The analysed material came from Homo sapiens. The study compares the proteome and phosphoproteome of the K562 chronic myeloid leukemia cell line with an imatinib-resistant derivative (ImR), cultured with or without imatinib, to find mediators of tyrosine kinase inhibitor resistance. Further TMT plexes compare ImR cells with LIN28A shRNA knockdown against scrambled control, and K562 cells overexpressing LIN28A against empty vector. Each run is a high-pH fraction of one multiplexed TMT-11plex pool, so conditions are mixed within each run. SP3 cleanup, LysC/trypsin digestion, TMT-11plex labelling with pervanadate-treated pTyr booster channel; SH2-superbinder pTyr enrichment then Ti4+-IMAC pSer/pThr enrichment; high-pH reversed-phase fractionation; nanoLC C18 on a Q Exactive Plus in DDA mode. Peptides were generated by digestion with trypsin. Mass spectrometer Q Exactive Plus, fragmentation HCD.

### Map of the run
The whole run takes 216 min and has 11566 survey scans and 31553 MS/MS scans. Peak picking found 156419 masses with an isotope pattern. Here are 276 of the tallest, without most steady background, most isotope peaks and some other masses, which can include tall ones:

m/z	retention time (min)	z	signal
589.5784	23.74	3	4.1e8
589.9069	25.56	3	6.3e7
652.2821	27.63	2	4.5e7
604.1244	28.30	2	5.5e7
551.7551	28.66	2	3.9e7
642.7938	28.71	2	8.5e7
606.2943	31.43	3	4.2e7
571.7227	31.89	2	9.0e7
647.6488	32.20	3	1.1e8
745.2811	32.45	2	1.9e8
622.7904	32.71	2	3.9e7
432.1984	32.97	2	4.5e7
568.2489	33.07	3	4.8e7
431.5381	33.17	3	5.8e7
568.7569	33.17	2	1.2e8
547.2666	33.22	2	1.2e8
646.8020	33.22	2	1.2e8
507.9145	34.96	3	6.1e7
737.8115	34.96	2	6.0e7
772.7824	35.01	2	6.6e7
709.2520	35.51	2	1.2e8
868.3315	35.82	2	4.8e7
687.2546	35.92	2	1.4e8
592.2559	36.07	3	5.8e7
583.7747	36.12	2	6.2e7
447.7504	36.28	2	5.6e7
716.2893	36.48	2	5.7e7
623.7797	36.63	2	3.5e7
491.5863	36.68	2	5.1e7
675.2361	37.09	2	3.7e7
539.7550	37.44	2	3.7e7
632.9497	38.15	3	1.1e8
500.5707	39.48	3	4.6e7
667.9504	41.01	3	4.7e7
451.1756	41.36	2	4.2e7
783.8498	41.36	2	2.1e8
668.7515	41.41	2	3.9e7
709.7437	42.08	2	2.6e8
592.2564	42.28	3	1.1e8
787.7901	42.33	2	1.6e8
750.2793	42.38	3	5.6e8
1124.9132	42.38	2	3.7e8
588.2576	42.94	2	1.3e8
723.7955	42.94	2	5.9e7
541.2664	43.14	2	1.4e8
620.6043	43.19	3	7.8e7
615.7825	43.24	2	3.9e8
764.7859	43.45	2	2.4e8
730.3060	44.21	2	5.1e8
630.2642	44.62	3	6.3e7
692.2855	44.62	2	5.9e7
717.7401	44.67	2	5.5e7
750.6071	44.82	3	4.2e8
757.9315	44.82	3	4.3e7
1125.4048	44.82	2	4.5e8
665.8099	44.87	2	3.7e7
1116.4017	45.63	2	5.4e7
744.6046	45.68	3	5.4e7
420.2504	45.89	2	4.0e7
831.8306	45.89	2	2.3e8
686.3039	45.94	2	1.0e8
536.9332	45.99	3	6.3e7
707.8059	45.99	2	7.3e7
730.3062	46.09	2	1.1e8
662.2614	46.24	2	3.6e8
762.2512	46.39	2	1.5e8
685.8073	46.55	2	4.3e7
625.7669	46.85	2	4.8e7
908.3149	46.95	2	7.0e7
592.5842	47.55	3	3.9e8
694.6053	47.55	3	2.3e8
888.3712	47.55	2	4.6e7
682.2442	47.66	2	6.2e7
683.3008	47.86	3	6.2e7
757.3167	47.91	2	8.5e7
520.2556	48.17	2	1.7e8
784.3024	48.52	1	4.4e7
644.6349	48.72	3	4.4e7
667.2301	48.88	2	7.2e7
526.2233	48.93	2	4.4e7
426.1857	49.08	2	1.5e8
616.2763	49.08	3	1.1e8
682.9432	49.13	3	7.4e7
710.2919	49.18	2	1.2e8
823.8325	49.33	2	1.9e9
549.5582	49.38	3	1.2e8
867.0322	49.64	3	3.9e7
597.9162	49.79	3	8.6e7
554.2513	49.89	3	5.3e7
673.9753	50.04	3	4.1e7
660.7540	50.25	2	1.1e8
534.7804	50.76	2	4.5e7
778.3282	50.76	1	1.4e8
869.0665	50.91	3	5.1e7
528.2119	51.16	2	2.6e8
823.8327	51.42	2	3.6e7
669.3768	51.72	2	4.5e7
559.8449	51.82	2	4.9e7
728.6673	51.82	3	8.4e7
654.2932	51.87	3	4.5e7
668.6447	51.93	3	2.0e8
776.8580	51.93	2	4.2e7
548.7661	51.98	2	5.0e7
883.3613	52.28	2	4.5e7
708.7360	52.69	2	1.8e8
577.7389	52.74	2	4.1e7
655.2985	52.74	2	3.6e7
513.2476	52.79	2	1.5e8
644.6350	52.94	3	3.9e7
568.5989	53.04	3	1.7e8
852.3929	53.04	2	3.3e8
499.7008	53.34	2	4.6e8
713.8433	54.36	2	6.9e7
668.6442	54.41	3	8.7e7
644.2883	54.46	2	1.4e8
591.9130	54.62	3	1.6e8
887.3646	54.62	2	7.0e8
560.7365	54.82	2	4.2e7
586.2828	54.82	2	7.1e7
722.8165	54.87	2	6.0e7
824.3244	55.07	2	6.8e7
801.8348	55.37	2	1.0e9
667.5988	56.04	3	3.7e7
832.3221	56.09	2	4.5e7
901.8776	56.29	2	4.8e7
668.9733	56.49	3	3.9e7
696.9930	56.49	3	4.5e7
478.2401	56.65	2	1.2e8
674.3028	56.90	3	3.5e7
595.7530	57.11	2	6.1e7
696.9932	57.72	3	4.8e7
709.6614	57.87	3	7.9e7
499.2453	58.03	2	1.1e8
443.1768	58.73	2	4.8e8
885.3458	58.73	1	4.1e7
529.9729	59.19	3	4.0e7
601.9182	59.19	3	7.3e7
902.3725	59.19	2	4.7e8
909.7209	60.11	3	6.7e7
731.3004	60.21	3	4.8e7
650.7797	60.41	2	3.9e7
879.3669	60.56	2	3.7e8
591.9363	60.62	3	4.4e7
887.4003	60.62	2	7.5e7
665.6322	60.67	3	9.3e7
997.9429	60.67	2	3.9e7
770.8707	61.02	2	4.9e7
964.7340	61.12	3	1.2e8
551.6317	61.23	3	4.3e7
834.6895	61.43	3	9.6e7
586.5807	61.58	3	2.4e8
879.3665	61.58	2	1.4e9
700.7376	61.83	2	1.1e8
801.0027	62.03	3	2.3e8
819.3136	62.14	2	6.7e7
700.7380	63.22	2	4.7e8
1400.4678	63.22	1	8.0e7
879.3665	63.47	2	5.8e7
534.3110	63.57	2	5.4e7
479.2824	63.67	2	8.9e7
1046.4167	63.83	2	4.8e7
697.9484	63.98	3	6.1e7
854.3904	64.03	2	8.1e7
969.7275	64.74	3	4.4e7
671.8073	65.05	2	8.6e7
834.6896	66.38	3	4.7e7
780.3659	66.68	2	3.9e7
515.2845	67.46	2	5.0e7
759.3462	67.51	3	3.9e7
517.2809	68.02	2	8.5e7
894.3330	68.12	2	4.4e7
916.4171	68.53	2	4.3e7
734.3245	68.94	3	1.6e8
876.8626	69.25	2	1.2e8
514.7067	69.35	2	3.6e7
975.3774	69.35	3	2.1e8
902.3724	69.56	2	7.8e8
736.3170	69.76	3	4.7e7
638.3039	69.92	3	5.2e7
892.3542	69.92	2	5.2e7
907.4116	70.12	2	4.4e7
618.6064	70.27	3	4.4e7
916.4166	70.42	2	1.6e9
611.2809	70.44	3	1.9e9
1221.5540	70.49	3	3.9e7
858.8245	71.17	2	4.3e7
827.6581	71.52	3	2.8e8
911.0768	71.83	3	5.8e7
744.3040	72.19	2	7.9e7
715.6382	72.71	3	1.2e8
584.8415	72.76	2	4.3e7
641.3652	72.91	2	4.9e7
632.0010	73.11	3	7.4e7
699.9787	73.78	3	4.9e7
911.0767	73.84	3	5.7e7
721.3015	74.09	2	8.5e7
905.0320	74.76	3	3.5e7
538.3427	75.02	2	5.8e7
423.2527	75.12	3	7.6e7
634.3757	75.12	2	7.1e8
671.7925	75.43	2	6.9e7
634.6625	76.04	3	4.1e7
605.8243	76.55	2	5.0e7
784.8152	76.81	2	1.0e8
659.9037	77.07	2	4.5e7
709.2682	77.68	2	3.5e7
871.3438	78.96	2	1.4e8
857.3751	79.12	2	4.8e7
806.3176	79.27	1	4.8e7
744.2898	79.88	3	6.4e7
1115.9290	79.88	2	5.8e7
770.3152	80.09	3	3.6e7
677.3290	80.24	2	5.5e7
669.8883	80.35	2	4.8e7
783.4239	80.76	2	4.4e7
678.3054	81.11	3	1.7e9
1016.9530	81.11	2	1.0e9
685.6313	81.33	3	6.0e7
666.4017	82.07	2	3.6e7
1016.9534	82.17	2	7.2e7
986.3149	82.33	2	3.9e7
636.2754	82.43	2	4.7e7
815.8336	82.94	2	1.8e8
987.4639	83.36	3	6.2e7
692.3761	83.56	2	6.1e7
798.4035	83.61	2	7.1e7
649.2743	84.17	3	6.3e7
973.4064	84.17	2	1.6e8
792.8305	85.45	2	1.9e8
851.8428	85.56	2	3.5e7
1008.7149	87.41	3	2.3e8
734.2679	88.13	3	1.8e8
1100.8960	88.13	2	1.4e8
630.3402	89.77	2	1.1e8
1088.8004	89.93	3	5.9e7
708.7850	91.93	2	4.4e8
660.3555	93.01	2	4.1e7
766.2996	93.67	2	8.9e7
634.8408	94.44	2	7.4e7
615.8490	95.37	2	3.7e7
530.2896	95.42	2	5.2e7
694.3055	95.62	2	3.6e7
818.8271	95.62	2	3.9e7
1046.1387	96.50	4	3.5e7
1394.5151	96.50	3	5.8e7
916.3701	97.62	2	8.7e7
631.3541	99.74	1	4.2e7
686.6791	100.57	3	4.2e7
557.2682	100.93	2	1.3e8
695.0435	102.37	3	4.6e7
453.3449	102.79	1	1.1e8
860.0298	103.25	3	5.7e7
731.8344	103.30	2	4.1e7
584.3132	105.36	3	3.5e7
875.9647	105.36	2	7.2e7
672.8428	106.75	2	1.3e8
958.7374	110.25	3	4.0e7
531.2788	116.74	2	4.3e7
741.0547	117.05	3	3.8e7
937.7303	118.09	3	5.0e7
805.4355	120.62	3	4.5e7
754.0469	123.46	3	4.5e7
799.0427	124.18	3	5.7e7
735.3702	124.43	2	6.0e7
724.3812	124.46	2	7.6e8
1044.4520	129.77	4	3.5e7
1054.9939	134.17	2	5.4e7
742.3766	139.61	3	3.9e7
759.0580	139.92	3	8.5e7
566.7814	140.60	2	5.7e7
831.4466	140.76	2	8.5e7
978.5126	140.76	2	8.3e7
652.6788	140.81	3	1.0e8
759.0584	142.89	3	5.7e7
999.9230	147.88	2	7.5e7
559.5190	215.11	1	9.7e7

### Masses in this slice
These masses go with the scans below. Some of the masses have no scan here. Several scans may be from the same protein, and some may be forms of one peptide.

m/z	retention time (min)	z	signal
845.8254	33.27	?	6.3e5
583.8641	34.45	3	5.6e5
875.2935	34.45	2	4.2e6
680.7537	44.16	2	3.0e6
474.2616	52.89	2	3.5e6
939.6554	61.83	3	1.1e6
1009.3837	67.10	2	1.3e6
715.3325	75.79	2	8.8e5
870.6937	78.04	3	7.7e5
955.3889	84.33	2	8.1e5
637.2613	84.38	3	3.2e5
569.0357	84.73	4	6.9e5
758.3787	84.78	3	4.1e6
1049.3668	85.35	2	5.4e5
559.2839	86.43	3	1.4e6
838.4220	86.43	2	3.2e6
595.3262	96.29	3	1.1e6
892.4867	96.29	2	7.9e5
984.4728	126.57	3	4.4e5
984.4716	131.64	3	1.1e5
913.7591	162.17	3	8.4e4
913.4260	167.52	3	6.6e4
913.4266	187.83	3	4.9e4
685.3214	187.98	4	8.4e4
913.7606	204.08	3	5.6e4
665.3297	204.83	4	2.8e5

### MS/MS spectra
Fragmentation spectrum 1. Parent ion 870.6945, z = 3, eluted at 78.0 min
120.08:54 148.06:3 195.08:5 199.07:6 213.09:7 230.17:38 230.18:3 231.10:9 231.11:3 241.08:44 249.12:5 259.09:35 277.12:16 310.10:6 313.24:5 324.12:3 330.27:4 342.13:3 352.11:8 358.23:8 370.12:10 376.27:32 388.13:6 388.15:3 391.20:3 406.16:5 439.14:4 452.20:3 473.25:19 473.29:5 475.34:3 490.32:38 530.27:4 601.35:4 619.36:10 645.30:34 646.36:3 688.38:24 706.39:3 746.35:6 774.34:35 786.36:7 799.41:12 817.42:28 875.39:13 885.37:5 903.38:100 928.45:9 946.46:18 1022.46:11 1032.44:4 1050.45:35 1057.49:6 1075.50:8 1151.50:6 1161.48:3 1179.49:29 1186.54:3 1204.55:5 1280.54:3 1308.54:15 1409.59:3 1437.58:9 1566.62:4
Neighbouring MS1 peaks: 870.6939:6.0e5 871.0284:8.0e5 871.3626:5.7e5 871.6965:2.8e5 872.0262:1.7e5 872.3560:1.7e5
What each peak is:
376.27 y1 +K(+229.16)
490.32 y2 +N
619.36 y3 +E
786.36 y4 +S(+79.97)
358.23 b1 +(+229.16)-Q
473.25 b2 +D
530.27 b3 +G
645.30 b4 +D
774.34 b5 +E
903.38 b6 +E
1050.45 b7 +F
1179.49 b8 +E
1308.54 b9 +E
1437.58 b10 +E
1566.62 b11 +E
473.29 y2-NH3
601.35 y3-H2O
688.38 y4-H3PO4
817.42 y5-H3PO4
946.46 y6-H3PO4
1075.50 y7-H3PO4
1204.55 y8-H3PO4
885.37 b6-H2O
1032.44 b7-H2O
1161.48 b8-H2O
746.35 a5
875.39 a6
1022.46 a7
1151.50 a8
1280.54 a9
1409.59 a10
231.10 int(EE-CO)
241.08 int(EE-H2O)
249.12 int(EF-CO)
259.09 int(EE)
277.12 int(EF)
370.12 int(EEE-H2O)
388.13 int(EEE)
388.15 int(EEF-H2O)
406.16 int(EEF)
120.08 imm(F)
230.17 intact tag
Peptide matches: {"(+229.16)-QDGDEEFEEEEEES(+79.97)ENK(+229.16)": 0.99}

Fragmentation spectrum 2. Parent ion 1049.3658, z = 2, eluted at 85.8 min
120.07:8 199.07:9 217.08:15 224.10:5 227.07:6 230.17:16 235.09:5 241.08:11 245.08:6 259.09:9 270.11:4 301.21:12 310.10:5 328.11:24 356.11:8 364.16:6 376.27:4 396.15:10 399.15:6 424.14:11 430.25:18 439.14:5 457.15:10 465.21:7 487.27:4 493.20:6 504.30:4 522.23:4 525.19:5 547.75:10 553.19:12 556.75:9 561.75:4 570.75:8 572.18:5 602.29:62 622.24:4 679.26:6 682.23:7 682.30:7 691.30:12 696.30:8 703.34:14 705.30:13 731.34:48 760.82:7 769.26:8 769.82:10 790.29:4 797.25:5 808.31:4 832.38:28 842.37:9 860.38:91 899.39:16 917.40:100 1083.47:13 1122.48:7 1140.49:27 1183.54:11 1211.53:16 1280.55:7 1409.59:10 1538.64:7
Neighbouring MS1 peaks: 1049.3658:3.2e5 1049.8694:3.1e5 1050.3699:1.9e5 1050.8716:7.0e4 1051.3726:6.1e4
What each peak is:
120.07 y1 +T
235.09 y2 +D
301.21 b1 +(+229.16)-A
430.25 b2 +E
487.27 b3 +G
602.29 b4 +D
731.34 b5 +E
860.38 b6 +E
917.40 b7 +G
217.08 y2-H2O
842.37 b6-H2O
899.39 b7-H2O
1083.47 b9-H3PO4
1140.49 b10-H3PO4
1211.53 b11-H3PO4
703.34 a5
832.38 a6
227.07 int(DE-H2O)
241.08 int(EE-H2O)
245.08 int(DE)
259.09 int(EE)
230.17 intact tag
Peptide matches: {"(+229.16)-AEGDEEGPS(+79.97)GAS(+79.97)EEEDT": 0.98}

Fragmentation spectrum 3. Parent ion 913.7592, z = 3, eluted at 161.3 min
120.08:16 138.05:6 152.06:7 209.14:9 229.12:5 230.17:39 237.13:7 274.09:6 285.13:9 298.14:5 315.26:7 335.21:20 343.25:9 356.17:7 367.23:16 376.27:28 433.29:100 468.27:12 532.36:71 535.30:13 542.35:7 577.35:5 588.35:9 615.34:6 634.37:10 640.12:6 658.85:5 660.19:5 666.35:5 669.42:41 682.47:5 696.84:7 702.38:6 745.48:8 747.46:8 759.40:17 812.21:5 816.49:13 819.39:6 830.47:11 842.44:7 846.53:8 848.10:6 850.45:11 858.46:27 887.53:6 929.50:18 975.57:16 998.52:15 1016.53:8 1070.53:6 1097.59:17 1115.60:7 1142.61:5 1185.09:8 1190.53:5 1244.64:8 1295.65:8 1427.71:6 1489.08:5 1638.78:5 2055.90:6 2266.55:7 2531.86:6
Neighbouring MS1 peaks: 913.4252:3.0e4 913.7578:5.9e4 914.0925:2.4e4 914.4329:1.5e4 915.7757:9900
What each peak is:
376.27 y1 +K(+229.16)
433.29 y2 +G
532.36 y3 +V
669.42 y4 +H
335.21 y4(2+)
816.49 y5 +F
887.53 y6 +A
367.23 b1 +(+229.16)-H
468.27 b2 +T
615.34 b3 +F
702.38 b4 +S
759.40 b5 +G
858.46 b6 +V
929.50 b7 +A
1016.53 b8 +S
1115.60 b9 +V
1244.64 b10 +E
666.35 b11(2+) +S
1142.61 y9-H3PO4
998.52 b8-H2O
1097.59 b9-H2O
830.47 a6
209.14 int(HV-CO)
229.12 int(VE)
237.13 int(HV)
285.13 int(FH)
356.17 int(AFH)
120.08 imm(F)
230.17 intact tag
Peptide matches: {"(+229.16)-HTFSGVASVESS(+79.97)S(+79.97)GEAFHVGK(+229.16) as its M+1 isotope": 0.80, "(+229.16)-HTFSGVASVES(+79.97)SS(+79.97)GEAFHVGK(+229.16) as its M+1 isotope": 0.10, "(+229.16)-HTFSGVASVES(+79.97)S(+79.97)SGEAFHVGK(+229.16) as its M+1 isotope": 0.05}
The doubt is over which residue is modified.

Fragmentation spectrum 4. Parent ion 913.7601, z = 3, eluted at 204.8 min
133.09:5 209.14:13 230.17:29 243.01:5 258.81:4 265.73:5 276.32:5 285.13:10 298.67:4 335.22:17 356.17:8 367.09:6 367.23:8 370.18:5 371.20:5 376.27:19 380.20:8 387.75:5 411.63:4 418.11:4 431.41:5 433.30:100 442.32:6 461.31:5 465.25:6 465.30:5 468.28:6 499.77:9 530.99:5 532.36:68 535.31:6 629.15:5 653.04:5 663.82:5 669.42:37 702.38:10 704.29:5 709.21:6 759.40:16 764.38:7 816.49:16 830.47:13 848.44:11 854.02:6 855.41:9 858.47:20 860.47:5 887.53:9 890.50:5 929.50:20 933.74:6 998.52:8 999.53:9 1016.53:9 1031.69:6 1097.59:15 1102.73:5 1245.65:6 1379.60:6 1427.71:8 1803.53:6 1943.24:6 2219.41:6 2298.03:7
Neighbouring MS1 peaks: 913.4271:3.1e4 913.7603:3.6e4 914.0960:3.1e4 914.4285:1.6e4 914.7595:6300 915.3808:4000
What each peak is:
376.27 y1 +K(+229.16)
433.30 y2 +G
532.36 y3 +V
669.42 y4 +H
335.22 y4(2+)
816.49 y5 +F
887.53 y6 +A
367.23 b1 +(+229.16)-H
468.28 b2 +T
702.38 b4 +FS
759.40 b5 +G
380.20 b5(2+)
858.47 b6 +V
929.50 b7 +A
465.25 b7(2+)
1016.53 b8 +S
371.20 b5-H2O(2+)
998.52 b8-H2O
499.77 b8-H2O(2+)
1097.59 b9-H2O
830.47 a6
285.13 int(FH)
356.17 int(AFH)
230.17 intact tag
999.53 b8-H2O M+1
Peptide matches: {"(+229.16)-HTFSGVASVESS(+79.97)S(+79.97)GEAFHVGK(+229.16) as its M+1 isotope": 0.20, "(+229.16)-HTFSGVASVES(+79.97)S(+79.97)SGEAFHVGK(+229.16) as its M+1 isotope": 0.20, "(+229.16)-HTFSGVASVES(+79.97)SS(+79.97)GEAFHVGK(+229.16) as its M+1 isotope": 0.15, "(+229.16)-HTFSGVAS(+79.97)VES(+79.97)SSGEAFHVGK(+229.16) as its M+1 isotope": 0.15}
The doubt is over which residue is modified.

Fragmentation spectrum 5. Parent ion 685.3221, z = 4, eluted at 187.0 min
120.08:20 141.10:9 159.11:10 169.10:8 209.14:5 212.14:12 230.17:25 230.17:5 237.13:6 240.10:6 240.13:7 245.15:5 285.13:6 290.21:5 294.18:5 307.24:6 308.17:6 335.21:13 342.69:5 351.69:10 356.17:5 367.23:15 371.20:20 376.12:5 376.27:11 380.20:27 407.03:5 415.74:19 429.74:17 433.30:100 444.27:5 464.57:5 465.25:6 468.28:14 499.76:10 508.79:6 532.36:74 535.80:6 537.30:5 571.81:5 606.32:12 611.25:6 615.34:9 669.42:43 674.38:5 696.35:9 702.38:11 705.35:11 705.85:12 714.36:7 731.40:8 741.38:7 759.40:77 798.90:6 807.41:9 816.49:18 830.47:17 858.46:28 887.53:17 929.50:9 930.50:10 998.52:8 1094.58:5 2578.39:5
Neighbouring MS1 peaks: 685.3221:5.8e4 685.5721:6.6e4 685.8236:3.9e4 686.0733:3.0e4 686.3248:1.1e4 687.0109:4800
What each peak is:
376.27 y1 +K(+229.16)
433.30 y2 +G
532.36 y3 +V
669.42 y4 +H
335.21 y4(2+)
816.49 y5 +F
887.53 y6 +A
444.27 y6(2+)
508.79 y7(2+) +E
537.30 y8(2+) +G
367.23 b1 +(+229.16)-H
468.28 b2 +T
615.34 b3 +F
308.17 b3(2+)
702.38 b4 +S
351.69 b4(2+)
759.40 b5 +G
380.20 b5(2+)
858.46 b6 +V
429.74 b6(2+)
929.50 b7 +A
465.25 b7(2+)
571.81 y9-H3PO4(2+)
342.69 b4-H2O(2+)
741.38 b5-H2O
371.20 b5-H2O(2+)
998.52 b8-H3PO4
499.76 b8-H3PO4(2+)
674.38 a4
731.40 a5
830.47 a6
209.14 int(HV-CO)
237.13 int(HV)
285.13 int(FH)
356.17 int(AFH)
120.08 imm(F)
230.17 intact tag
930.50 b7 M+1
Peptide matches: {"(+229.16)-HTFSGVAS(+79.97)VESSS(+79.97)GEAFHVGK(+229.16)": 0.65, "(+229.16)-HTFSGVAS(+79.97)VES(+79.97)SSGEAFHVGK(+229.16)": 0.10, "(+229.16)-HTFSGVAS(+79.97)VESS(+79.97)SGEAFHVGK(+229.16)": 0.10, "(+229.16)-HTFSGVASVESS(+79.97)S(+79.97)GEAFHVGK(+229.16)": 0.10}
The doubt is over which residue is modified.

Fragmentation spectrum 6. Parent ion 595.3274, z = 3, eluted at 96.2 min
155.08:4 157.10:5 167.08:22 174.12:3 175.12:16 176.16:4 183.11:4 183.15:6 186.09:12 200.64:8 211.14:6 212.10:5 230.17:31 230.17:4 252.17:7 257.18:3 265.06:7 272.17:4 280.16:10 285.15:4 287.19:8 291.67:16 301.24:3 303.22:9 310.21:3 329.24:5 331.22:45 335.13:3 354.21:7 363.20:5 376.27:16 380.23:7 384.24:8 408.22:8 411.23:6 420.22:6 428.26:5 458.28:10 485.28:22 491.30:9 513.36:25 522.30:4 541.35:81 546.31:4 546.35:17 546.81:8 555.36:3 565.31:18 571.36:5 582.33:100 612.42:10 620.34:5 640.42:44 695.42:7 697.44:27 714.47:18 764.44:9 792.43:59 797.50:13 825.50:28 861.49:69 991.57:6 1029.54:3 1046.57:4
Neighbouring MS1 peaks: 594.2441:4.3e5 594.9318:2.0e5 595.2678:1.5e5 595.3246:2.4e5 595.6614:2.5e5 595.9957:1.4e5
What each peak is:
175.12 y1 +R
428.26 y4 +GPV
485.28 y5 +G
582.33 y6 +P
291.67 y6(2+)
695.42 y7 +I
331.22 b1 +(+229.16)-T
541.35 b3 +PI
640.42 b4 +V
697.44 b5 +G
825.50 b6 +Q
354.21 y3-NH3
411.23 y4-NH3
565.31 y6-NH3
764.44 y8-H3PO4
861.49 y9-H3PO4
1046.57 y11-H3PO4
991.57 b8-H3PO4
303.22 a1
513.36 a3
612.42 a4
797.50 a6
155.08 int(PG)
157.10 int(VG)
183.15 int(PI-CO)
186.09 int(GQ)
211.14 int(PI)
212.10 int(PGG)
265.06 int(PS(+79.97))
285.15 int(VGQ)
310.21 int(PIV)
408.22 int(PGGPV)
230.17 intact tag
Peptide matches: {"(+229.16)-TPIVGQPS(+79.97)IPGGPVR": 0.99}

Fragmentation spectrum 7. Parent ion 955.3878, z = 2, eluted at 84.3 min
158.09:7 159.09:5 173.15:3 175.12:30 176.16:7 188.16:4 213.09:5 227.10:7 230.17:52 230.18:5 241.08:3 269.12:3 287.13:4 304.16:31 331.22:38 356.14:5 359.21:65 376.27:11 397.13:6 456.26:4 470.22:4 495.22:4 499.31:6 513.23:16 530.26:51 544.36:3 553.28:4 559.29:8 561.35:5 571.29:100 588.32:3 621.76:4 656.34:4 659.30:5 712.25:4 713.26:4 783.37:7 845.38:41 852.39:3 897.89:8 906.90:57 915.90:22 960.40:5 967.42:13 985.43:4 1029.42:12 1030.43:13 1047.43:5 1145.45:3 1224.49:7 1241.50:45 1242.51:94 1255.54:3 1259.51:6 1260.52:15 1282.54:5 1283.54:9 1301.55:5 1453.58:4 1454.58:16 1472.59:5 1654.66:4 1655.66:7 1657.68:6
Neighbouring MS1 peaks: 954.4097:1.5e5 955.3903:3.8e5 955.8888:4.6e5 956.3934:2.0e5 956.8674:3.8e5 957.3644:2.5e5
What each peak is:
175.12 y1 +R
304.16 y2 +E
530.26 y4 +PE
659.30 y5 +E
845.38 y6 +W
960.40 y7 +D
359.21 b1 +(+229.16)-E
456.26 b2 +P
571.29 b3 +D
783.37 b5 +PD
158.09 y1-NH3
287.13 y2-NH3
513.23 y4-NH3
1029.42 y8-H3PO4
1241.50 y10-H3PO4
1453.58 y12-H3PO4
553.28 b3-H2O
852.39 b6-H3PO4
967.42 b7-H3PO4
1282.54 b9-H3PO4
331.22 a1
213.09 int(PD)
227.10 int(EP)
356.14 int(EPE)
159.09 imm(W)
230.17 intact tag
1030.43 y8-H3PO4 M+1
Peptide matches: {"(+229.16)-EPDPDS(+79.97)DWEPEER": 0.99}

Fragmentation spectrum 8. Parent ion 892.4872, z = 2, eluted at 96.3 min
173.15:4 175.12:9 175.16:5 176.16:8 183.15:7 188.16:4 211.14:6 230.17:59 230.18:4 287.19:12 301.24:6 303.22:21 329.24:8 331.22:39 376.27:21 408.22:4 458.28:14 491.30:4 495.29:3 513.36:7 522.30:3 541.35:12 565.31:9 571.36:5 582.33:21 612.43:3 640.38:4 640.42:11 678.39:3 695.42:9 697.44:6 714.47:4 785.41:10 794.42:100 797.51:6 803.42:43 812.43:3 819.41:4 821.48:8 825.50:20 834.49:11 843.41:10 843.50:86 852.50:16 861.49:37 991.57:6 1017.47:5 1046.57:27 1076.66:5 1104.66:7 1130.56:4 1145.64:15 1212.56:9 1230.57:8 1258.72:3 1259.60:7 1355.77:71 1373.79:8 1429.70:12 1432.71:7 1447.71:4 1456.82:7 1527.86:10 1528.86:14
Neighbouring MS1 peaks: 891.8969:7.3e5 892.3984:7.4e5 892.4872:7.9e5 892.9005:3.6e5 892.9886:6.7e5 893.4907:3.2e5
Same neutral mass as scan 6, in a different charge state and at about the same time. Recurring here: that scan's b1, b3, b4, b5, b6, y1, y6 and y7.
What each peak is:
175.12 y1 +R
582.33 y6
695.42 y7 +I
331.22 b1 +(+229.16)-T
541.35 b3 +PI
640.42 b4 +V
697.44 b5 +G
825.50 b6 +Q
565.31 y6-NH3
678.39 y7-NH3
861.49 y9-H3PO4
1046.57 y11-H3PO4
1145.64 y12-H3PO4
1355.77 y14-H3PO4
991.57 b8-H3PO4
1104.66 b9-H3PO4
1258.72 b11-H3PO4
303.22 a1
513.36 a3
612.43 a4
797.51 a6
843.50 p-H3PO4(2+)
183.15 int(PI-CO)
211.14 int(PI)
408.22 int(PGGPV)
495.29 int(PIVGQ)
230.17 intact tag
Peptide matches: {"(+229.16)-TPIVGQPS(+79.97)IPGGPVR": 0.99}

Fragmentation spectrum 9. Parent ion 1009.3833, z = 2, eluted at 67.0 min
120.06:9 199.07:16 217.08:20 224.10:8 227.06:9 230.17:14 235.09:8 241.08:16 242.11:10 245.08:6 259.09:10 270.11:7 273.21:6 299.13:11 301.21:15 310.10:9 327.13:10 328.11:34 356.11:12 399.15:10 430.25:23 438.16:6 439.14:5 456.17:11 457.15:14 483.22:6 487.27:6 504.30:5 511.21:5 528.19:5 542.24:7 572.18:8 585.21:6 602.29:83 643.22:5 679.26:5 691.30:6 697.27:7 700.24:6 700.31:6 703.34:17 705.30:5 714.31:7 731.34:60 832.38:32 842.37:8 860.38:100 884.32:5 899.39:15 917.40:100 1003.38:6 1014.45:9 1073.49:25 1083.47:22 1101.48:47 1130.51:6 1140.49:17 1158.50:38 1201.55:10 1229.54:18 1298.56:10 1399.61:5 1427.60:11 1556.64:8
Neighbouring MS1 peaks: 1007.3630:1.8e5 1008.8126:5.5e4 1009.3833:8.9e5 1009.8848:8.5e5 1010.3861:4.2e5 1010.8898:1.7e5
Compared with scan 2, the neutral mass is about 79.96 Da lighter. The peaks in common include that scan's b2, b3, b4, b5, b6, b7, y1 and y2.
What each peak is:
120.06 y1 +T
235.09 y2 +D
301.21 b1 +(+229.16)-A
430.25 b2 +E
487.27 b3 +G
602.29 b4 +D
731.34 b5 +E
860.38 b6 +E
917.40 b7 +G
1014.45 b8 +P
1101.48 b9 +S
1158.50 b10 +G
1229.54 b11 +A
217.08 y2-H2O
1003.38 y10-H3PO4
842.37 b6-H2O
899.39 b7-H2O
1083.47 b9-H2O
1140.49 b10-H2O
1298.56 b12-H3PO4
1427.60 b13-H3PO4
1556.64 b14-H3PO4
273.21 a1
703.34 a5
832.38 a6
1073.49 a9
1130.51 a10
1201.55 a11
224.10 int(GPS-H2O)
227.06 int(DE-H2O)
241.08 int(EE-H2O)
242.11 int(GPS)
245.08 int(DE)
259.09 int(EE)
299.13 int(GPSG)
230.17 intact tag
Peptide matches: {"(+229.16)-AEGDEEGPSGAS(+79.97)EEEDT": 0.99}

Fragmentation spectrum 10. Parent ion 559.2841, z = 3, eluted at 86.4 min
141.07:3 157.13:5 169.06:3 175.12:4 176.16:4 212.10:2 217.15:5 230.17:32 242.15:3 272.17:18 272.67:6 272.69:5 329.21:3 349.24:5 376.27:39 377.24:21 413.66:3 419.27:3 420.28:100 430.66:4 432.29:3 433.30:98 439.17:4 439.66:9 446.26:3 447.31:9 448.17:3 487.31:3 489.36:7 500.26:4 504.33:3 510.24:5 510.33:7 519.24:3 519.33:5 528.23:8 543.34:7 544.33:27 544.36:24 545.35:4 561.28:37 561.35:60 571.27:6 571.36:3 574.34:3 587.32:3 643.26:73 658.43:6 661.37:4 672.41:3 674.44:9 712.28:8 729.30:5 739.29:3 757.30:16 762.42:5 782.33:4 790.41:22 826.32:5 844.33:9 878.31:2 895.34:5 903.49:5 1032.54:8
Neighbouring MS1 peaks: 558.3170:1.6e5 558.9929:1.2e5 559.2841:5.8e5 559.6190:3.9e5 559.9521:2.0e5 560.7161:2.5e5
What each peak is:
376.27 y1 +K(+229.16)
433.30 y2 +G
217.15 y2(2+)
561.35 y3 +Q
674.44 y4 +I
377.24 b1 +(+229.16)-F
528.23 b2 +C(+47.98)
643.26 b3 +D
757.30 b4 +N
844.33 b5 +S
543.34 y3-H2O
544.33 y3-NH3
272.67 y3-NH3(2+)
329.21 y4-NH3(2+)
739.29 b4-H2O
826.32 b5-H2O
349.24 a1
729.30 a4
242.15 int(IQ)
230.17 intact tag
Peptide matches: {"(+229.16)-FC(+47.98)DNSSAIQGK(+229.16)": 0.90}

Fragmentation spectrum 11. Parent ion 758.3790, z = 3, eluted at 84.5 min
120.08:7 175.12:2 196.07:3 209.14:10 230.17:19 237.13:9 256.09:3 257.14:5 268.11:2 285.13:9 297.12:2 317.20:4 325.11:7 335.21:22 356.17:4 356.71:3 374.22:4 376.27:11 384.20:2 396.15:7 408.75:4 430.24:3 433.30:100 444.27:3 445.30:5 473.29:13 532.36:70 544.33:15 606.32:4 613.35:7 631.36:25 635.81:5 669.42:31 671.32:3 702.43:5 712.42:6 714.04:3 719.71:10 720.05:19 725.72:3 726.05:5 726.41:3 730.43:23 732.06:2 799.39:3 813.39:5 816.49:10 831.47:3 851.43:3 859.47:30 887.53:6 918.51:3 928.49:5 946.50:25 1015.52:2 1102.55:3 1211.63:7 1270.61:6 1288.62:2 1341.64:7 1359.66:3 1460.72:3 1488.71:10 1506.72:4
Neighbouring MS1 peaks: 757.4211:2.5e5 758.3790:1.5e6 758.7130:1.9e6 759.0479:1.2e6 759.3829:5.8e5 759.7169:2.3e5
What each peak is:
376.27 y1 +K(+229.16)
433.30 y2 +G
532.36 y3 +V
669.42 y4 +H
335.21 y4(2+)
816.49 y5 +F
408.75 y5(2+)
887.53 y6 +A
444.27 y6(2+)
317.20 b1 +(+229.16)-S
374.22 b2 +G
473.29 b3 +V
544.33 b4 +A
631.36 b5 +S
730.43 b6 +V
859.47 b7 +E
946.50 b8 +S
613.35 b5-H2O
712.42 b6-H2O
928.49 b8-H2O
1015.52 b9-H2O
1102.55 b10-H3PO4
1288.62 b12-H3PO4
1359.66 b13-H3PO4
1506.72 b14-H3PO4
445.30 a3
702.43 a6
831.47 a7
918.51 a8
725.72 p-H3PO4(3+)
209.14 int(HV-CO)
237.13 int(HV)
257.14 int(FH-CO)
285.13 int(FH)
356.17 int(AFH)
384.20 int(FHV)
120.08 imm(F)
230.17 intact tag
726.05 p-H3PO4(3+) M+1
Peptide matches: {"(+229.16)-SGVASVESSS(+79.97)GEAFHVGK(+229.16)": 0.55, "(+229.16)-SGVASVESS(+79.97)SGEAFHVGK(+229.16)": 0.30, "(+229.16)-SGVASVES(+79.97)SSGEAFHVGK(+229.16)": 0.10}
The doubt is over which residue is modified.

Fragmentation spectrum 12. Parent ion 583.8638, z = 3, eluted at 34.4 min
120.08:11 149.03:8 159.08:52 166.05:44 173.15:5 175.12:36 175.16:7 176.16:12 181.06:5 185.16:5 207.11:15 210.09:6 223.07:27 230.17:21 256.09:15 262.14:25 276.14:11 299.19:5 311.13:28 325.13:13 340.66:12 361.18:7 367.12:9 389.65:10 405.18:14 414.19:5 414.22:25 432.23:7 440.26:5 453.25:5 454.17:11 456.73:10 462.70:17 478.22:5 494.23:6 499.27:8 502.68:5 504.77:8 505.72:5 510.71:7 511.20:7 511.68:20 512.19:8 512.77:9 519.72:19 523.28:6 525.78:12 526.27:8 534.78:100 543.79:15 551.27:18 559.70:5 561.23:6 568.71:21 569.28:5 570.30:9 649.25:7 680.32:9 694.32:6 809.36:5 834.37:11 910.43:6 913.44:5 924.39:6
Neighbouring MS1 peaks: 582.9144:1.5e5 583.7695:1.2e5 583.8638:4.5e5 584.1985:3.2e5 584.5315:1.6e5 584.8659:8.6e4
What each peak is:
166.05 y1 +M(+15.99)
223.07 y2 +G
512.19 b2 +(+229.16)-S(+79.97)D
649.25 b3 +H
325.13 b3(2+)
389.65 b4(2+) +E
454.17 b5(2+) +E
511.68 b6(2+) +D
568.71 b7(2+) +N
159.08 y2-CH4SO
414.22 b2-H3PO4
551.27 b3-H3PO4
276.14 b3-H3PO4(2+)
680.32 b4-H3PO4
340.66 b4-H3PO4(2+)
809.36 b5-H3PO4
405.18 b5-H3PO4(2+)
924.39 b6-H3PO4
462.70 b6-H3PO4(2+)
502.68 b6-H2O(2+)
519.72 b7-H3PO4(2+)
559.70 b7-H2O(2+)
230.17 intact tag
Peptide matches: {"(+229.16)-S(+79.97)DHEEDNM(+15.99)EDGM(+15.99)": 0.99}

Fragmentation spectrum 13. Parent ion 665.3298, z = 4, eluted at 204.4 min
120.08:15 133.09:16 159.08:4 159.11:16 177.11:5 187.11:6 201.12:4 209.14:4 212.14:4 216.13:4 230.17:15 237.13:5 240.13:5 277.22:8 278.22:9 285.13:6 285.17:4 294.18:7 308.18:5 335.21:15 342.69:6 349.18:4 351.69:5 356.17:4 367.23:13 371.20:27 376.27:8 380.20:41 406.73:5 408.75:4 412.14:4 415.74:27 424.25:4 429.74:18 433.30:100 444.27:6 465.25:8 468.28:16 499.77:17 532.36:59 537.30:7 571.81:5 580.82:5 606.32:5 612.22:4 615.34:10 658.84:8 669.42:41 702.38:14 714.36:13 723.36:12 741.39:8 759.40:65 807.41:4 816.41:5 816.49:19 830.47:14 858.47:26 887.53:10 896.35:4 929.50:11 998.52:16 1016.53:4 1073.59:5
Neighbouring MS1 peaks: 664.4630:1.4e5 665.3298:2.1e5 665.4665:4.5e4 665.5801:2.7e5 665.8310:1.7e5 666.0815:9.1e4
What each peak is:
376.27 y1 +K(+229.16)
433.30 y2 +G
532.36 y3 +V
669.42 y4 +H
335.21 y4(2+)
816.49 y5 +F
408.75 y5(2+)
887.53 y6 +A
444.27 y6(2+)
1073.59 y8 +GE
537.30 y8(2+)
580.82 y9(2+) +S
367.23 b1 +(+229.16)-H
468.28 b2 +T
615.34 b3 +F
308.18 b3(2+)
702.38 b4 +S
351.69 b4(2+)
759.40 b5 +G
380.20 b5(2+)
858.47 b6 +V
429.74 b6(2+)
929.50 b7 +A
465.25 b7(2+)
1016.53 b8 +S
571.81 y9-H2O(2+)
658.84 y11-H3PO4(2+)
723.36 y12-H3PO4(2+)
816.41 y14-H3PO4(2+)
342.69 b4-H2O(2+)
741.39 b5-H2O
371.20 b5-H2O(2+)
998.52 b8-H2O
499.77 b8-H2O(2+)
830.47 a6
159.08 int(AS)
159.11 int(SV-CO)
187.11 int(SV)
209.14 int(HV-CO)
237.13 int(HV)
285.13 int(FH)
356.17 int(AFH)
120.08 imm(F)
230.17 intact tag
Peptide matches: {"(+229.16)-HTFSGVASVES(+79.97)SSGEAFHVGK(+229.16)": 0.35, "(+229.16)-HTFSGVASVESSS(+79.97)GEAFHVGK(+229.16)": 0.30, "(+229.16)-HTFSGVASVESS(+79.97)SGEAFHVGK(+229.16)": 0.30}
The doubt is over which residue is modified.

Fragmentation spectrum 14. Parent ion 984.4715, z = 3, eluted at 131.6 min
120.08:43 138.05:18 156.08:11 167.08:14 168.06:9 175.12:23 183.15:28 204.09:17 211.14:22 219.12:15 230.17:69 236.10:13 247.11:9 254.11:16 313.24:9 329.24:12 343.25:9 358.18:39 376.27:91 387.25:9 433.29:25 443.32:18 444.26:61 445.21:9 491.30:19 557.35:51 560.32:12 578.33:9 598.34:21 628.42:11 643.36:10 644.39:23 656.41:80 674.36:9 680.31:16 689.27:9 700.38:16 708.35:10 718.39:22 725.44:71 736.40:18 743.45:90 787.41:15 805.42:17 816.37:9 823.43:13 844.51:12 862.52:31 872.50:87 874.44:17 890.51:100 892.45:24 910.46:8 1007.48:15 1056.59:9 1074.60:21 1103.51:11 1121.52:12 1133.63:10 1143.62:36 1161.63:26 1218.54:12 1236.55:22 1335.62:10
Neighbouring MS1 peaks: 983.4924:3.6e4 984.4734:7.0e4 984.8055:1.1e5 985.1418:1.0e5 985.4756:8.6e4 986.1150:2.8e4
What each peak is:
376.27 y1 +K(+229.16)
491.30 y2 +D
578.33 y3 +S
736.40 y5 +GT
823.43 y6 +S
329.24 b1 +(+229.16)-V
444.26 b2 +D
557.35 b3 +L
656.41 b4 +V
743.45 b5 +S
890.51 b6 +F
1074.60 b8 +PS
1161.63 b9 +S
560.32 y3-H2O
718.39 y5-H2O
805.42 y6-H2O
892.45 y7-H3PO4
1007.48 y8-H3PO4
1121.52 y9-H3PO4
1236.55 y10-H3PO4
1335.62 y11-H3PO4
725.44 b5-H2O
872.50 b6-H2O
1056.59 b8-H2O
1143.62 b9-H2O
628.42 a4
862.52 a6
1133.63 a9
183.15 int(PI-CO)
211.14 int(PI)
219.12 int(M(+15.99)V-CO)
247.11 int(M(+15.99)V)
358.18 int(PIM(+15.99))
445.21 int(SPIM(+15.99))
120.08 imm(F)
230.17 intact tag
Peptide matches: {"(+229.16)-VDLVSFPSSPIM(+15.99)VDNDS(+79.97)SGTSDK(+229.16)": 0.50, "(+229.16)-VDLVSFPSSPIM(+15.99)VDNDSS(+79.97)GTSDK(+229.16)": 0.15, "(+229.16)-VDLVSFPSSPIM(+15.99)VDNDSSGTS(+79.97)DK(+229.16)": 0.15, "(+229.16)-VDLVSFPSSPIM(+15.99)VDNDSSGT(+79.97)SDK(+229.16)": 0.10}
The doubt is over which residue is modified.

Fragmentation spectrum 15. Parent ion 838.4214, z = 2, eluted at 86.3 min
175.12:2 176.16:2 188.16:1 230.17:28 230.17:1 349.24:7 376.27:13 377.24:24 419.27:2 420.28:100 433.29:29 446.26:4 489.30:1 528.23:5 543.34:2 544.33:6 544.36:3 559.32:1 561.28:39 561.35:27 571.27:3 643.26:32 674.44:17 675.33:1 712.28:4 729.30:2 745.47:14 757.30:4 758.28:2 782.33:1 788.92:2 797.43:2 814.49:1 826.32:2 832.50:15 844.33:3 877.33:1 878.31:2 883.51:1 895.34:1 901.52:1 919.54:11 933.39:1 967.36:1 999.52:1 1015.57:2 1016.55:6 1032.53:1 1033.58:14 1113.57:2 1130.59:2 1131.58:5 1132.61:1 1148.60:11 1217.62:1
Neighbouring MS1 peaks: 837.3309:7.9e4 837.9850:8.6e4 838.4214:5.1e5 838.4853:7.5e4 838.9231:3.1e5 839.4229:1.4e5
Same neutral mass as scan 10, at another charge and at about the same time. Shared peaks include scan 10's b2, b3, b4, b5, y1, y2, y3 and y4.
What each peak is:
376.27 y1 +K(+229.16)
433.29 y2 +G
561.35 y3 +Q
674.44 y4 +I
745.47 y5 +A
832.50 y6 +S
919.54 y7 +S
1033.58 y8 +N
1148.60 y9 +D
377.24 b1 +(+229.16)-F
528.23 b2 +C(+47.98)
643.26 b3 +D
757.30 b4 +N
844.33 b5 +S
543.34 y3-H2O
544.33 y3-NH3
814.49 y6-H2O
901.52 y7-H2O
1015.57 y8-H2O
1016.55 y8-NH3
1130.59 y9-H2O
1131.58 y9-NH3
826.32 b5-H2O
349.24 a1
729.30 a4
230.17 intact tag
Peptide matches: {"(+229.16)-FC(+47.98)DNSSAIQGK(+229.16)": 0.90}

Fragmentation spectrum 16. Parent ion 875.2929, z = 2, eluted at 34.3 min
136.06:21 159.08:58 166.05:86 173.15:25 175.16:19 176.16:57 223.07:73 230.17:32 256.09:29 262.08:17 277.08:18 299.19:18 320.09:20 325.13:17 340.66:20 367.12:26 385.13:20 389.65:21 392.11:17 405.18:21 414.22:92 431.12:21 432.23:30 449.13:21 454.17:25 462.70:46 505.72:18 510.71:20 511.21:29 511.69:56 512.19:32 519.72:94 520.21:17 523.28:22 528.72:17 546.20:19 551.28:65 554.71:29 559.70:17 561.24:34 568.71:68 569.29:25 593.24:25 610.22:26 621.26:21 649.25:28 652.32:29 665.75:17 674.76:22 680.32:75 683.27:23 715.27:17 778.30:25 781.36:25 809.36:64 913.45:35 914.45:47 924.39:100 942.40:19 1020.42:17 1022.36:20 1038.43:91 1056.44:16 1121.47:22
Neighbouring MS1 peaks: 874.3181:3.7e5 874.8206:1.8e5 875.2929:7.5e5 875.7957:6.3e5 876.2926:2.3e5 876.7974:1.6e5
Same neutral mass as scan 12, in a different charge state and at about the same time. The peaks in common include that scan's b2, b3, b6(2+), b7(2+), y1 and y2.
What each peak is:
166.05 y1 +M(+15.99)
223.07 y2 +G
512.19 b2 +(+229.16)-S(+79.97)D
649.25 b3 +H
778.30 b4 +E
1022.36 b6 +ED
511.69 b6(2+)
568.71 b7(2+) +N
159.08 y2-CH4SO
320.09 y3-H2O
449.13 y4-H2O
414.22 b2-H3PO4
551.28 b3-H3PO4
680.32 b4-H3PO4
809.36 b5-H3PO4
924.39 b6-H3PO4
462.70 b6-H3PO4(2+)
1038.43 b7-H3PO4
519.72 b7-H3PO4(2+)
559.70 b7-H2O(2+)
593.24 b8-H3PO4(2+)
715.27 b10-H3PO4(2+)
621.26 a3
262.08 int(NM(+15.99))
277.08 int(M(+15.99)E)
392.11 int(M(+15.99)ED)
230.17 intact tag
Peptide matches: {"(+229.16)-S(+79.97)DHEEDNM(+15.99)EDGM(+15.99)": 0.99}

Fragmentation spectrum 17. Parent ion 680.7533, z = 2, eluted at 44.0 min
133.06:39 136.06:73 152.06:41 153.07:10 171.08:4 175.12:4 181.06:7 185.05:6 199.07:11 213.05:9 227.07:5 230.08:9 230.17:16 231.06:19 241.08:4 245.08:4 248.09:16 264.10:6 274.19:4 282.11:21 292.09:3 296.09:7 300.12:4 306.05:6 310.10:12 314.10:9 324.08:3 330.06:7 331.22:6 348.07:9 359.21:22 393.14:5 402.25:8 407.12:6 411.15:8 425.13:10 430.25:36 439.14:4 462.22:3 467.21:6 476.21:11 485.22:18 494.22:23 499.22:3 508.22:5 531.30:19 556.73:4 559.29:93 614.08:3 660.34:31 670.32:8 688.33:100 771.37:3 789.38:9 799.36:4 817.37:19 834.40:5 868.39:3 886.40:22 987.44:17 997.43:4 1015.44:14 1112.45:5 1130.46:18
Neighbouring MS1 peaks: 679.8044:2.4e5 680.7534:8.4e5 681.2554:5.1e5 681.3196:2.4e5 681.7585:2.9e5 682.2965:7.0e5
What each peak is:
133.06 y1 +N
248.09 y2 +D
359.21 b1 +(+229.16)-E
430.25 b2 +A
559.29 b3 +E
688.33 b4 +E
817.37 b5 +E
230.08 y2-H2O
231.06 y2-NH3
670.32 b4-H2O
799.36 b5-H2O
886.40 b6-H3PO4
1015.44 b7-H3PO4
1130.46 b8-H3PO4
331.22 a1
402.25 a2
531.30 a3
660.34 a4
789.38 a5
227.07 int(ED-H2O)
245.08 int(ED)
230.17 intact tag
Peptide matches: {"(+229.16)-EAEEES(+79.97)EDN": 0.99}

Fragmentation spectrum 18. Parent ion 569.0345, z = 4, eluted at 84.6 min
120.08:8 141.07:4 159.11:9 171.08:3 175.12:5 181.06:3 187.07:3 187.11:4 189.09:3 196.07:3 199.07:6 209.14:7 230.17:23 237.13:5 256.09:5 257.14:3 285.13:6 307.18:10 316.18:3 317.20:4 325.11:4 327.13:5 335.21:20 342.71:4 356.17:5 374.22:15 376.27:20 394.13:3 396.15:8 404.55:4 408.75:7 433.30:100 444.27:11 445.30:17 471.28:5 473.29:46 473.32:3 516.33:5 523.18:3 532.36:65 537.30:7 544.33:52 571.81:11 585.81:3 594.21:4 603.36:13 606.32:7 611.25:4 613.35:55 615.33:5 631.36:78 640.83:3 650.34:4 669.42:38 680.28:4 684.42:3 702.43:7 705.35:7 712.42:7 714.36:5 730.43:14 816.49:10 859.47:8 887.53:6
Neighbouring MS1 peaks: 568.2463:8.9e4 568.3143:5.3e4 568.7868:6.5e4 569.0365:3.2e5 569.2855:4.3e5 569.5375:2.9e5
What each peak is:
376.27 y1 +K(+229.16)
433.30 y2 +G
532.36 y3 +V
669.42 y4 +H
335.21 y4(2+)
816.49 y5 +F
408.75 y5(2+)
887.53 y6 +A
444.27 y6(2+)
537.30 y8(2+) +GE
317.20 b1 +(+229.16)-S
374.22 b2 +G
473.29 b3 +V
544.33 b4 +A
631.36 b5 +S
730.43 b6 +V
859.47 b7 +E
571.81 y9-H3PO4(2+)
615.33 y10-H3PO4(2+)
613.35 b5-H2O
712.42 b6-H2O
445.30 a3
516.33 a4
603.36 a5
702.43 a6
159.11 int(SV-CO)
187.07 int(GE)
187.11 int(SV)
209.14 int(HV-CO)
237.13 int(HV)
257.14 int(FH-CO)
285.13 int(FH)
356.17 int(AFH)
120.08 imm(F)
230.17 intact tag
Peptide matches: {"(+229.16)-SGVASVESSS(+79.97)GEAFHVGK(+229.16)": 0.85, "(+229.16)-SGVASVESS(+79.97)SGEAFHVGK(+229.16)": 0.10}
The doubt is over which residue is modified.

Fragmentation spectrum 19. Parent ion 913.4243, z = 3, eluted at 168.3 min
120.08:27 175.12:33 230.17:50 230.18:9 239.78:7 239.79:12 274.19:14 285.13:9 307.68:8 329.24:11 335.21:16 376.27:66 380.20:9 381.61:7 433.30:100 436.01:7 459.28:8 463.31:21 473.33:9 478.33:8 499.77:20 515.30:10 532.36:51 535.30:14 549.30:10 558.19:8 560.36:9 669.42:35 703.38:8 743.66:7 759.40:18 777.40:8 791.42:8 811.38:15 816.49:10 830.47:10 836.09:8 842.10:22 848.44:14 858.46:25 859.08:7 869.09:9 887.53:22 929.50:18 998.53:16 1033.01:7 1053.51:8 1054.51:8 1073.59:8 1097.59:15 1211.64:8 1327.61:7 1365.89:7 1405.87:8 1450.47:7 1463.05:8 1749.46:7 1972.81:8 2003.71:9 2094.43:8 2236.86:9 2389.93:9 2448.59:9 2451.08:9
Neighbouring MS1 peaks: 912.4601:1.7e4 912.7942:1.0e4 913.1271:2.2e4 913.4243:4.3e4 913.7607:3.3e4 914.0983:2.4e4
What each peak is:
376.27 y1 +K(+229.16)
433.30 y2 +G
532.36 y3 +V
669.42 y4 +H
335.21 y4(2+)
816.49 y5 +F
887.53 y6 +A
1073.59 y8 +GE
1327.61 y10 +SS(+79.97)
759.40 b5
380.20 b5(2+)
858.46 b6 +V
929.50 b7 +A
998.53 b8-H3PO4
499.77 b8-H3PO4(2+)
1097.59 b9-H3PO4
549.30 b9-H3PO4(2+)
830.47 a6
285.13 int(FH)
120.08 imm(F)
230.17 intact tag
Peptide matches: {"(+229.16)-HTFSGVAS(+79.97)VESSS(+79.97)GEAFHVGK(+229.16)": 0.45, "(+229.16)-HTFSGVAS(+79.97)VESS(+79.97)SGEAFHVGK(+229.16)": 0.30, "(+229.16)-HTFSGVAS(+79.97)VES(+79.97)SSGEAFHVGK(+229.16)": 0.25}
The doubt is over which residue is modified.

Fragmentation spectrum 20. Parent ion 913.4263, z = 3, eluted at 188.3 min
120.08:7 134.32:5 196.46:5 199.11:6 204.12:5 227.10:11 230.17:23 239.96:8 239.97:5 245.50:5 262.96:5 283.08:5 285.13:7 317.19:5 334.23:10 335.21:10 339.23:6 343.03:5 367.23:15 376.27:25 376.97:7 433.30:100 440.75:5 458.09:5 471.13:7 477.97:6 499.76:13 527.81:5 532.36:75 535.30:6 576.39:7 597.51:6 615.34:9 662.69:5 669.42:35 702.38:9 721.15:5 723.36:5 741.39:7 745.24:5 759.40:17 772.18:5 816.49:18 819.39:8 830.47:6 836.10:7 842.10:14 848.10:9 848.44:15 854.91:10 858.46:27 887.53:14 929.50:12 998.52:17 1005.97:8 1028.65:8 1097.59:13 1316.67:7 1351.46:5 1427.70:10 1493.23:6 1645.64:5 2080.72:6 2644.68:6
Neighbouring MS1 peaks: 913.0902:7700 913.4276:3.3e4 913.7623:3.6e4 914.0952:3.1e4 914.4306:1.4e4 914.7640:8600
What each peak is:
376.27 y1 +K(+229.16)
433.30 y2 +G
532.36 y3 +V
669.42 y4 +H
335.21 y4(2+)
816.49 y5 +F
887.53 y6 +A
367.23 b1 +(+229.16)-H
615.34 b3 +TF
702.38 b4 +S
759.40 b5 +G
858.46 b6 +V
929.50 b7 +A
1316.67 y11-H3PO4
723.36 y12-H3PO4(2+)
741.39 b5-H2O
998.52 b8-H3PO4
499.76 b8-H3PO4(2+)
1097.59 b9-H3PO4
339.23 a1
830.47 a6
285.13 int(FH)
120.08 imm(F)
230.17 intact tag
Peptide matches: {"(+229.16)-HTFSGVAS(+79.97)VESS(+79.97)SGEAFHVGK(+229.16)": 0.35, "(+229.16)-HTFSGVAS(+79.97)VES(+79.97)SSGEAFHVGK(+229.16)": 0.35, "(+229.16)-HTFSGVAS(+79.97)VESSS(+79.97)GEAFHVGK(+229.16)": 0.30}
The doubt is over which residue is modified.

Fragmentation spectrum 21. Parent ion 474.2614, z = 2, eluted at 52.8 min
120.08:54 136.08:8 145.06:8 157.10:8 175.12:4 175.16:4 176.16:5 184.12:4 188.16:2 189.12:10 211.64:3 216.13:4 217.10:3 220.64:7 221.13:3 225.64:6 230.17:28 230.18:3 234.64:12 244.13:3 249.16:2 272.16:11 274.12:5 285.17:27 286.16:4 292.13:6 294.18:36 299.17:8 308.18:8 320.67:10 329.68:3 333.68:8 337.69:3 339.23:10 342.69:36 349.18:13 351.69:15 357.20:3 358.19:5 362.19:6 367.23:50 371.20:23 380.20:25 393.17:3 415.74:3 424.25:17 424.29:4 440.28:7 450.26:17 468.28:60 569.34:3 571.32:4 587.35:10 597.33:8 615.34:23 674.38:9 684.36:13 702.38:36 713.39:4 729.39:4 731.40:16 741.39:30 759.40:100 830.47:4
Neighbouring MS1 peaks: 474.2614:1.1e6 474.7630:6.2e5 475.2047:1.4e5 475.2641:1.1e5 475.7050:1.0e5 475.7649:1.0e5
What each peak is:
189.12 y2 +VA
367.23 b1 +(+229.16)-H
468.28 b2 +T
615.34 b3 +F
702.38 b4 +S
351.69 b4(2+)
759.40 b5 +G
380.20 b5(2+)
450.26 b2-H2O
597.33 b3-H2O
684.36 b4-H2O
342.69 b4-H2O(2+)
741.39 b5-H2O
371.20 b5-H2O(2+)
339.23 a1
440.28 a2
587.35 a3
674.38 a4
731.40 a5
145.06 int(SG)
157.10 int(GV)
244.13 int(SGV)
274.12 int(FSG-H2O)
292.13 int(FSG)
393.17 int(TFSG)
120.08 imm(F)
230.17 intact tag
Peptide matches: {"(+229.16)-HTFSGVA": 0.90}

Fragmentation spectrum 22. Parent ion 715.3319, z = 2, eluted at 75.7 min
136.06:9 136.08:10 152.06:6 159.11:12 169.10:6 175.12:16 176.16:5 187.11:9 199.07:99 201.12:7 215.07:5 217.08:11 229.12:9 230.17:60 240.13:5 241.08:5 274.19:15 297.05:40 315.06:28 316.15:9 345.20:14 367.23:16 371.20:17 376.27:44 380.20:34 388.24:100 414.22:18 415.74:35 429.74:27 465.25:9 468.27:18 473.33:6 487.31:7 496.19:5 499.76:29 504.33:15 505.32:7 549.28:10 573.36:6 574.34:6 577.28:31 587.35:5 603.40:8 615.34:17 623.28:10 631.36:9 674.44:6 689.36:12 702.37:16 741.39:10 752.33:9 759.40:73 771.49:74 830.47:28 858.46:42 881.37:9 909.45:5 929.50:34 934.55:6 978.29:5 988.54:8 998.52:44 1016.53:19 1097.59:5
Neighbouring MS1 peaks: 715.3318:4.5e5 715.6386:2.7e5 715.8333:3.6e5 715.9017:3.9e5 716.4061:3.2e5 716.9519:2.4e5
Compared with scan 21, the neutral mass is about 482.14 Da heavier. Recurring here: that scan's b1, b2, b3, b4, b5 and b5(2+).
What each peak is:
315.06 y2 +ES(+79.97)
367.23 b1 +(+229.16)-H
468.27 b2 +T
615.34 b3 +F
702.37 b4 +S
759.40 b5 +G
380.20 b5(2+)
858.46 b6 +V
429.74 b6(2+)
929.50 b7 +A
465.25 b7(2+)
1016.53 b8 +S
217.08 y2-H3PO4
297.05 y2-H2O
316.15 y3-H3PO4
741.39 b5-H2O
371.20 b5-H2O(2+)
998.52 b8-H2O
499.76 b8-H2O(2+)
1097.59 b9-H2O
587.35 a3
830.47 a6
988.54 a8
230.17 intact tag
Peptide matches: {"(+229.16)-HTFSGVASVES(+79.97)": 0.98}

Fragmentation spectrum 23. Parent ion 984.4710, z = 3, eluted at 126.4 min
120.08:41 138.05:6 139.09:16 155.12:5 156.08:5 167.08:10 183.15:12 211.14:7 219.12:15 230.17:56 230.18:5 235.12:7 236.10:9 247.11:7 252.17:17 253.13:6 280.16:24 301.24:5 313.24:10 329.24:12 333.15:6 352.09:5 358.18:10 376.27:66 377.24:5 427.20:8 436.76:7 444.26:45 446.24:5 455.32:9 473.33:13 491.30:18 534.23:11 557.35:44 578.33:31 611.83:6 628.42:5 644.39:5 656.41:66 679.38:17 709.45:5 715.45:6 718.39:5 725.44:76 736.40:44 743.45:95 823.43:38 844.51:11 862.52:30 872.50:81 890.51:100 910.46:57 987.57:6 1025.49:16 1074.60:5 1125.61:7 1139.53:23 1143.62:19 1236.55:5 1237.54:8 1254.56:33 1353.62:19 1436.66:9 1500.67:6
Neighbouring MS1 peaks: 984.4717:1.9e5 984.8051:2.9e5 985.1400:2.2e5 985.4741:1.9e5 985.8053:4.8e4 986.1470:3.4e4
What each peak is:
376.27 y1 +K(+229.16)
491.30 y2 +D
578.33 y3 +S
679.38 y4 +T
736.40 y5 +G
823.43 y6 +S
910.46 y7 +S
1025.49 y8 +D
1139.53 y9 +N
1254.56 y10 +D
1353.62 y11 +V
1500.67 y12 +M(+15.99)
329.24 b1 +(+229.16)-V
444.26 b2 +D
557.35 b3 +L
656.41 b4 +V
743.45 b5 +S
890.51 b6 +F
987.57 b7 +P
1074.60 b8 +S
718.39 y5-H2O
1236.55 y10-H2O
1237.54 y10-NH3
1436.66 y12-CH4SO
725.44 b5-H2O
872.50 b6-H2O
1143.62 b9-H3PO4
301.24 a1
628.42 a4
715.45 a5
862.52 a6
183.15 int(PI-CO)
211.14 int(PI)
219.12 int(M(+15.99)V-CO)
247.11 int(M(+15.99)V)
352.09 int(PSS(+79.97))
358.18 int(PIM(+15.99))
120.08 imm(F)
230.17 intact tag
Peptide matches: {"(+229.16)-VDLVSFPSS(+79.97)PIM(+15.99)VDNDSSGTSDK(+229.16)": 0.95}

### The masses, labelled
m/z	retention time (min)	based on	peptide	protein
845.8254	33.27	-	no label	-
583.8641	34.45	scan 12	(+229.16)-S(+79.97)DHEEDNM(+15.99)EDGM(+15.99)	ZEB2
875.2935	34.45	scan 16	(+229.16)-S(+79.97)DHEEDNM(+15.99)EDGM(+15.99)	ZEB2
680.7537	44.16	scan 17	(+229.16)-EAEEES(+79.97)EDN	EIF4G3
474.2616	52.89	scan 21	(+229.16)-HTFSGVA	AHSG of Bos taurus, a contaminant
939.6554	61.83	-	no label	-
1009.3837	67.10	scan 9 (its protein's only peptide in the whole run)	(+229.16)-AEGDEEGPSGAS(+79.97)EEEDT	TRIM44 (rests on one peptide)
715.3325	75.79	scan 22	(+229.16)-HTFSGVASVES(+79.97)	AHSG of Bos taurus, a contaminant
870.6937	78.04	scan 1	(+229.16)-QDGDEEFEEEEEES(+79.97)ENK(+229.16)	ZEB2
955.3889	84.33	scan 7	(+229.16)-EPDPDS(+79.97)DWEPEER	NGRN
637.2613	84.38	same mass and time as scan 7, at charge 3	(+229.16)-EPDPDS(+79.97)DWEPEER	NGRN
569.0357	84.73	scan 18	(+229.16)-SGVASVESSS(+79.97)GEAFHVGK(+229.16) (site uncertain)	AHSG of Bos taurus, a contaminant
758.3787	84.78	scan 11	(+229.16)-SGVASVESSS(+79.97)GEAFHVGK(+229.16) (site uncertain)	AHSG of Bos taurus, a contaminant
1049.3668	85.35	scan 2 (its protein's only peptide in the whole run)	(+229.16)-AEGDEEGPS(+79.97)GAS(+79.97)EEEDT	TRIM44 (rests on one peptide)
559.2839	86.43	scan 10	(+229.16)-FC(+47.98)DNSSAIQGK(+229.16)	PFAS
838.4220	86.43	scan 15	(+229.16)-FC(+47.98)DNSSAIQGK(+229.16)	PFAS
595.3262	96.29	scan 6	(+229.16)-TPIVGQPS(+79.97)IPGGPVR	AHSG of Bos taurus, a contaminant
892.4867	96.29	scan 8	(+229.16)-TPIVGQPS(+79.97)IPGGPVR	AHSG of Bos taurus, a contaminant
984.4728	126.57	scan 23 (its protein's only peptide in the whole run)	(+229.16)-VDLVSFPSS(+79.97)PIM(+15.99)VDNDSSGTSDK(+229.16)	TGS1 (rests on one peptide)
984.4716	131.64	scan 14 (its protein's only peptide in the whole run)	(+229.16)-VDLVSFPSSPIM(+15.99)VDNDS(+79.97)SGTSDK(+229.16) (site uncertain)	TGS1 (rests on one peptide)
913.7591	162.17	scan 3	(+229.16)-HTFSGVASVESS(+79.97)S(+79.97)GEAFHVGK(+229.16) as its M+1 isotope (site uncertain)	AHSG of Bos taurus, a contaminant
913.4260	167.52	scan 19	(+229.16)-HTFSGVAS(+79.97)VESSS(+79.97)GEAFHVGK(+229.16) (site uncertain)	AHSG of Bos taurus, a contaminant
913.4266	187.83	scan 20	(+229.16)-HTFSGVAS(+79.97)VESS(+79.97)SGEAFHVGK(+229.16) (site uncertain)	AHSG of Bos taurus, a contaminant
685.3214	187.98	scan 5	(+229.16)-HTFSGVAS(+79.97)VESSS(+79.97)GEAFHVGK(+229.16) (site uncertain)	AHSG of Bos taurus, a contaminant
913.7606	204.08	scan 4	(+229.16)-HTFSGVASVESS(+79.97)S(+79.97)GEAFHVGK(+229.16) as its M+1 isotope (only a guess)	AHSG of Bos taurus, a contaminant, if the peptide is right
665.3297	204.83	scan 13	(+229.16)-HTFSGVASVES(+79.97)SSGEAFHVGK(+229.16) (site uncertain)	AHSG of Bos taurus, a contaminant

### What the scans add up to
- Scans 1, 12 and 16: 2 peptides of Zinc finger E-box-binding homeobox 2 (ZEB2, O60315). These scans cover residues 1154-1170 and 1203-1214 of its 1214 residues.
- Scans 3, 5, 6, 8, 11, 13, 18, 19, 20, 21 and 22: 5 peptides of Alpha-2-HS-glycoprotein (AHSG, P12763, Bos taurus), a common contaminant. These scans cover residues 313-348 of its 359 residues. Scan 4 may belong here too.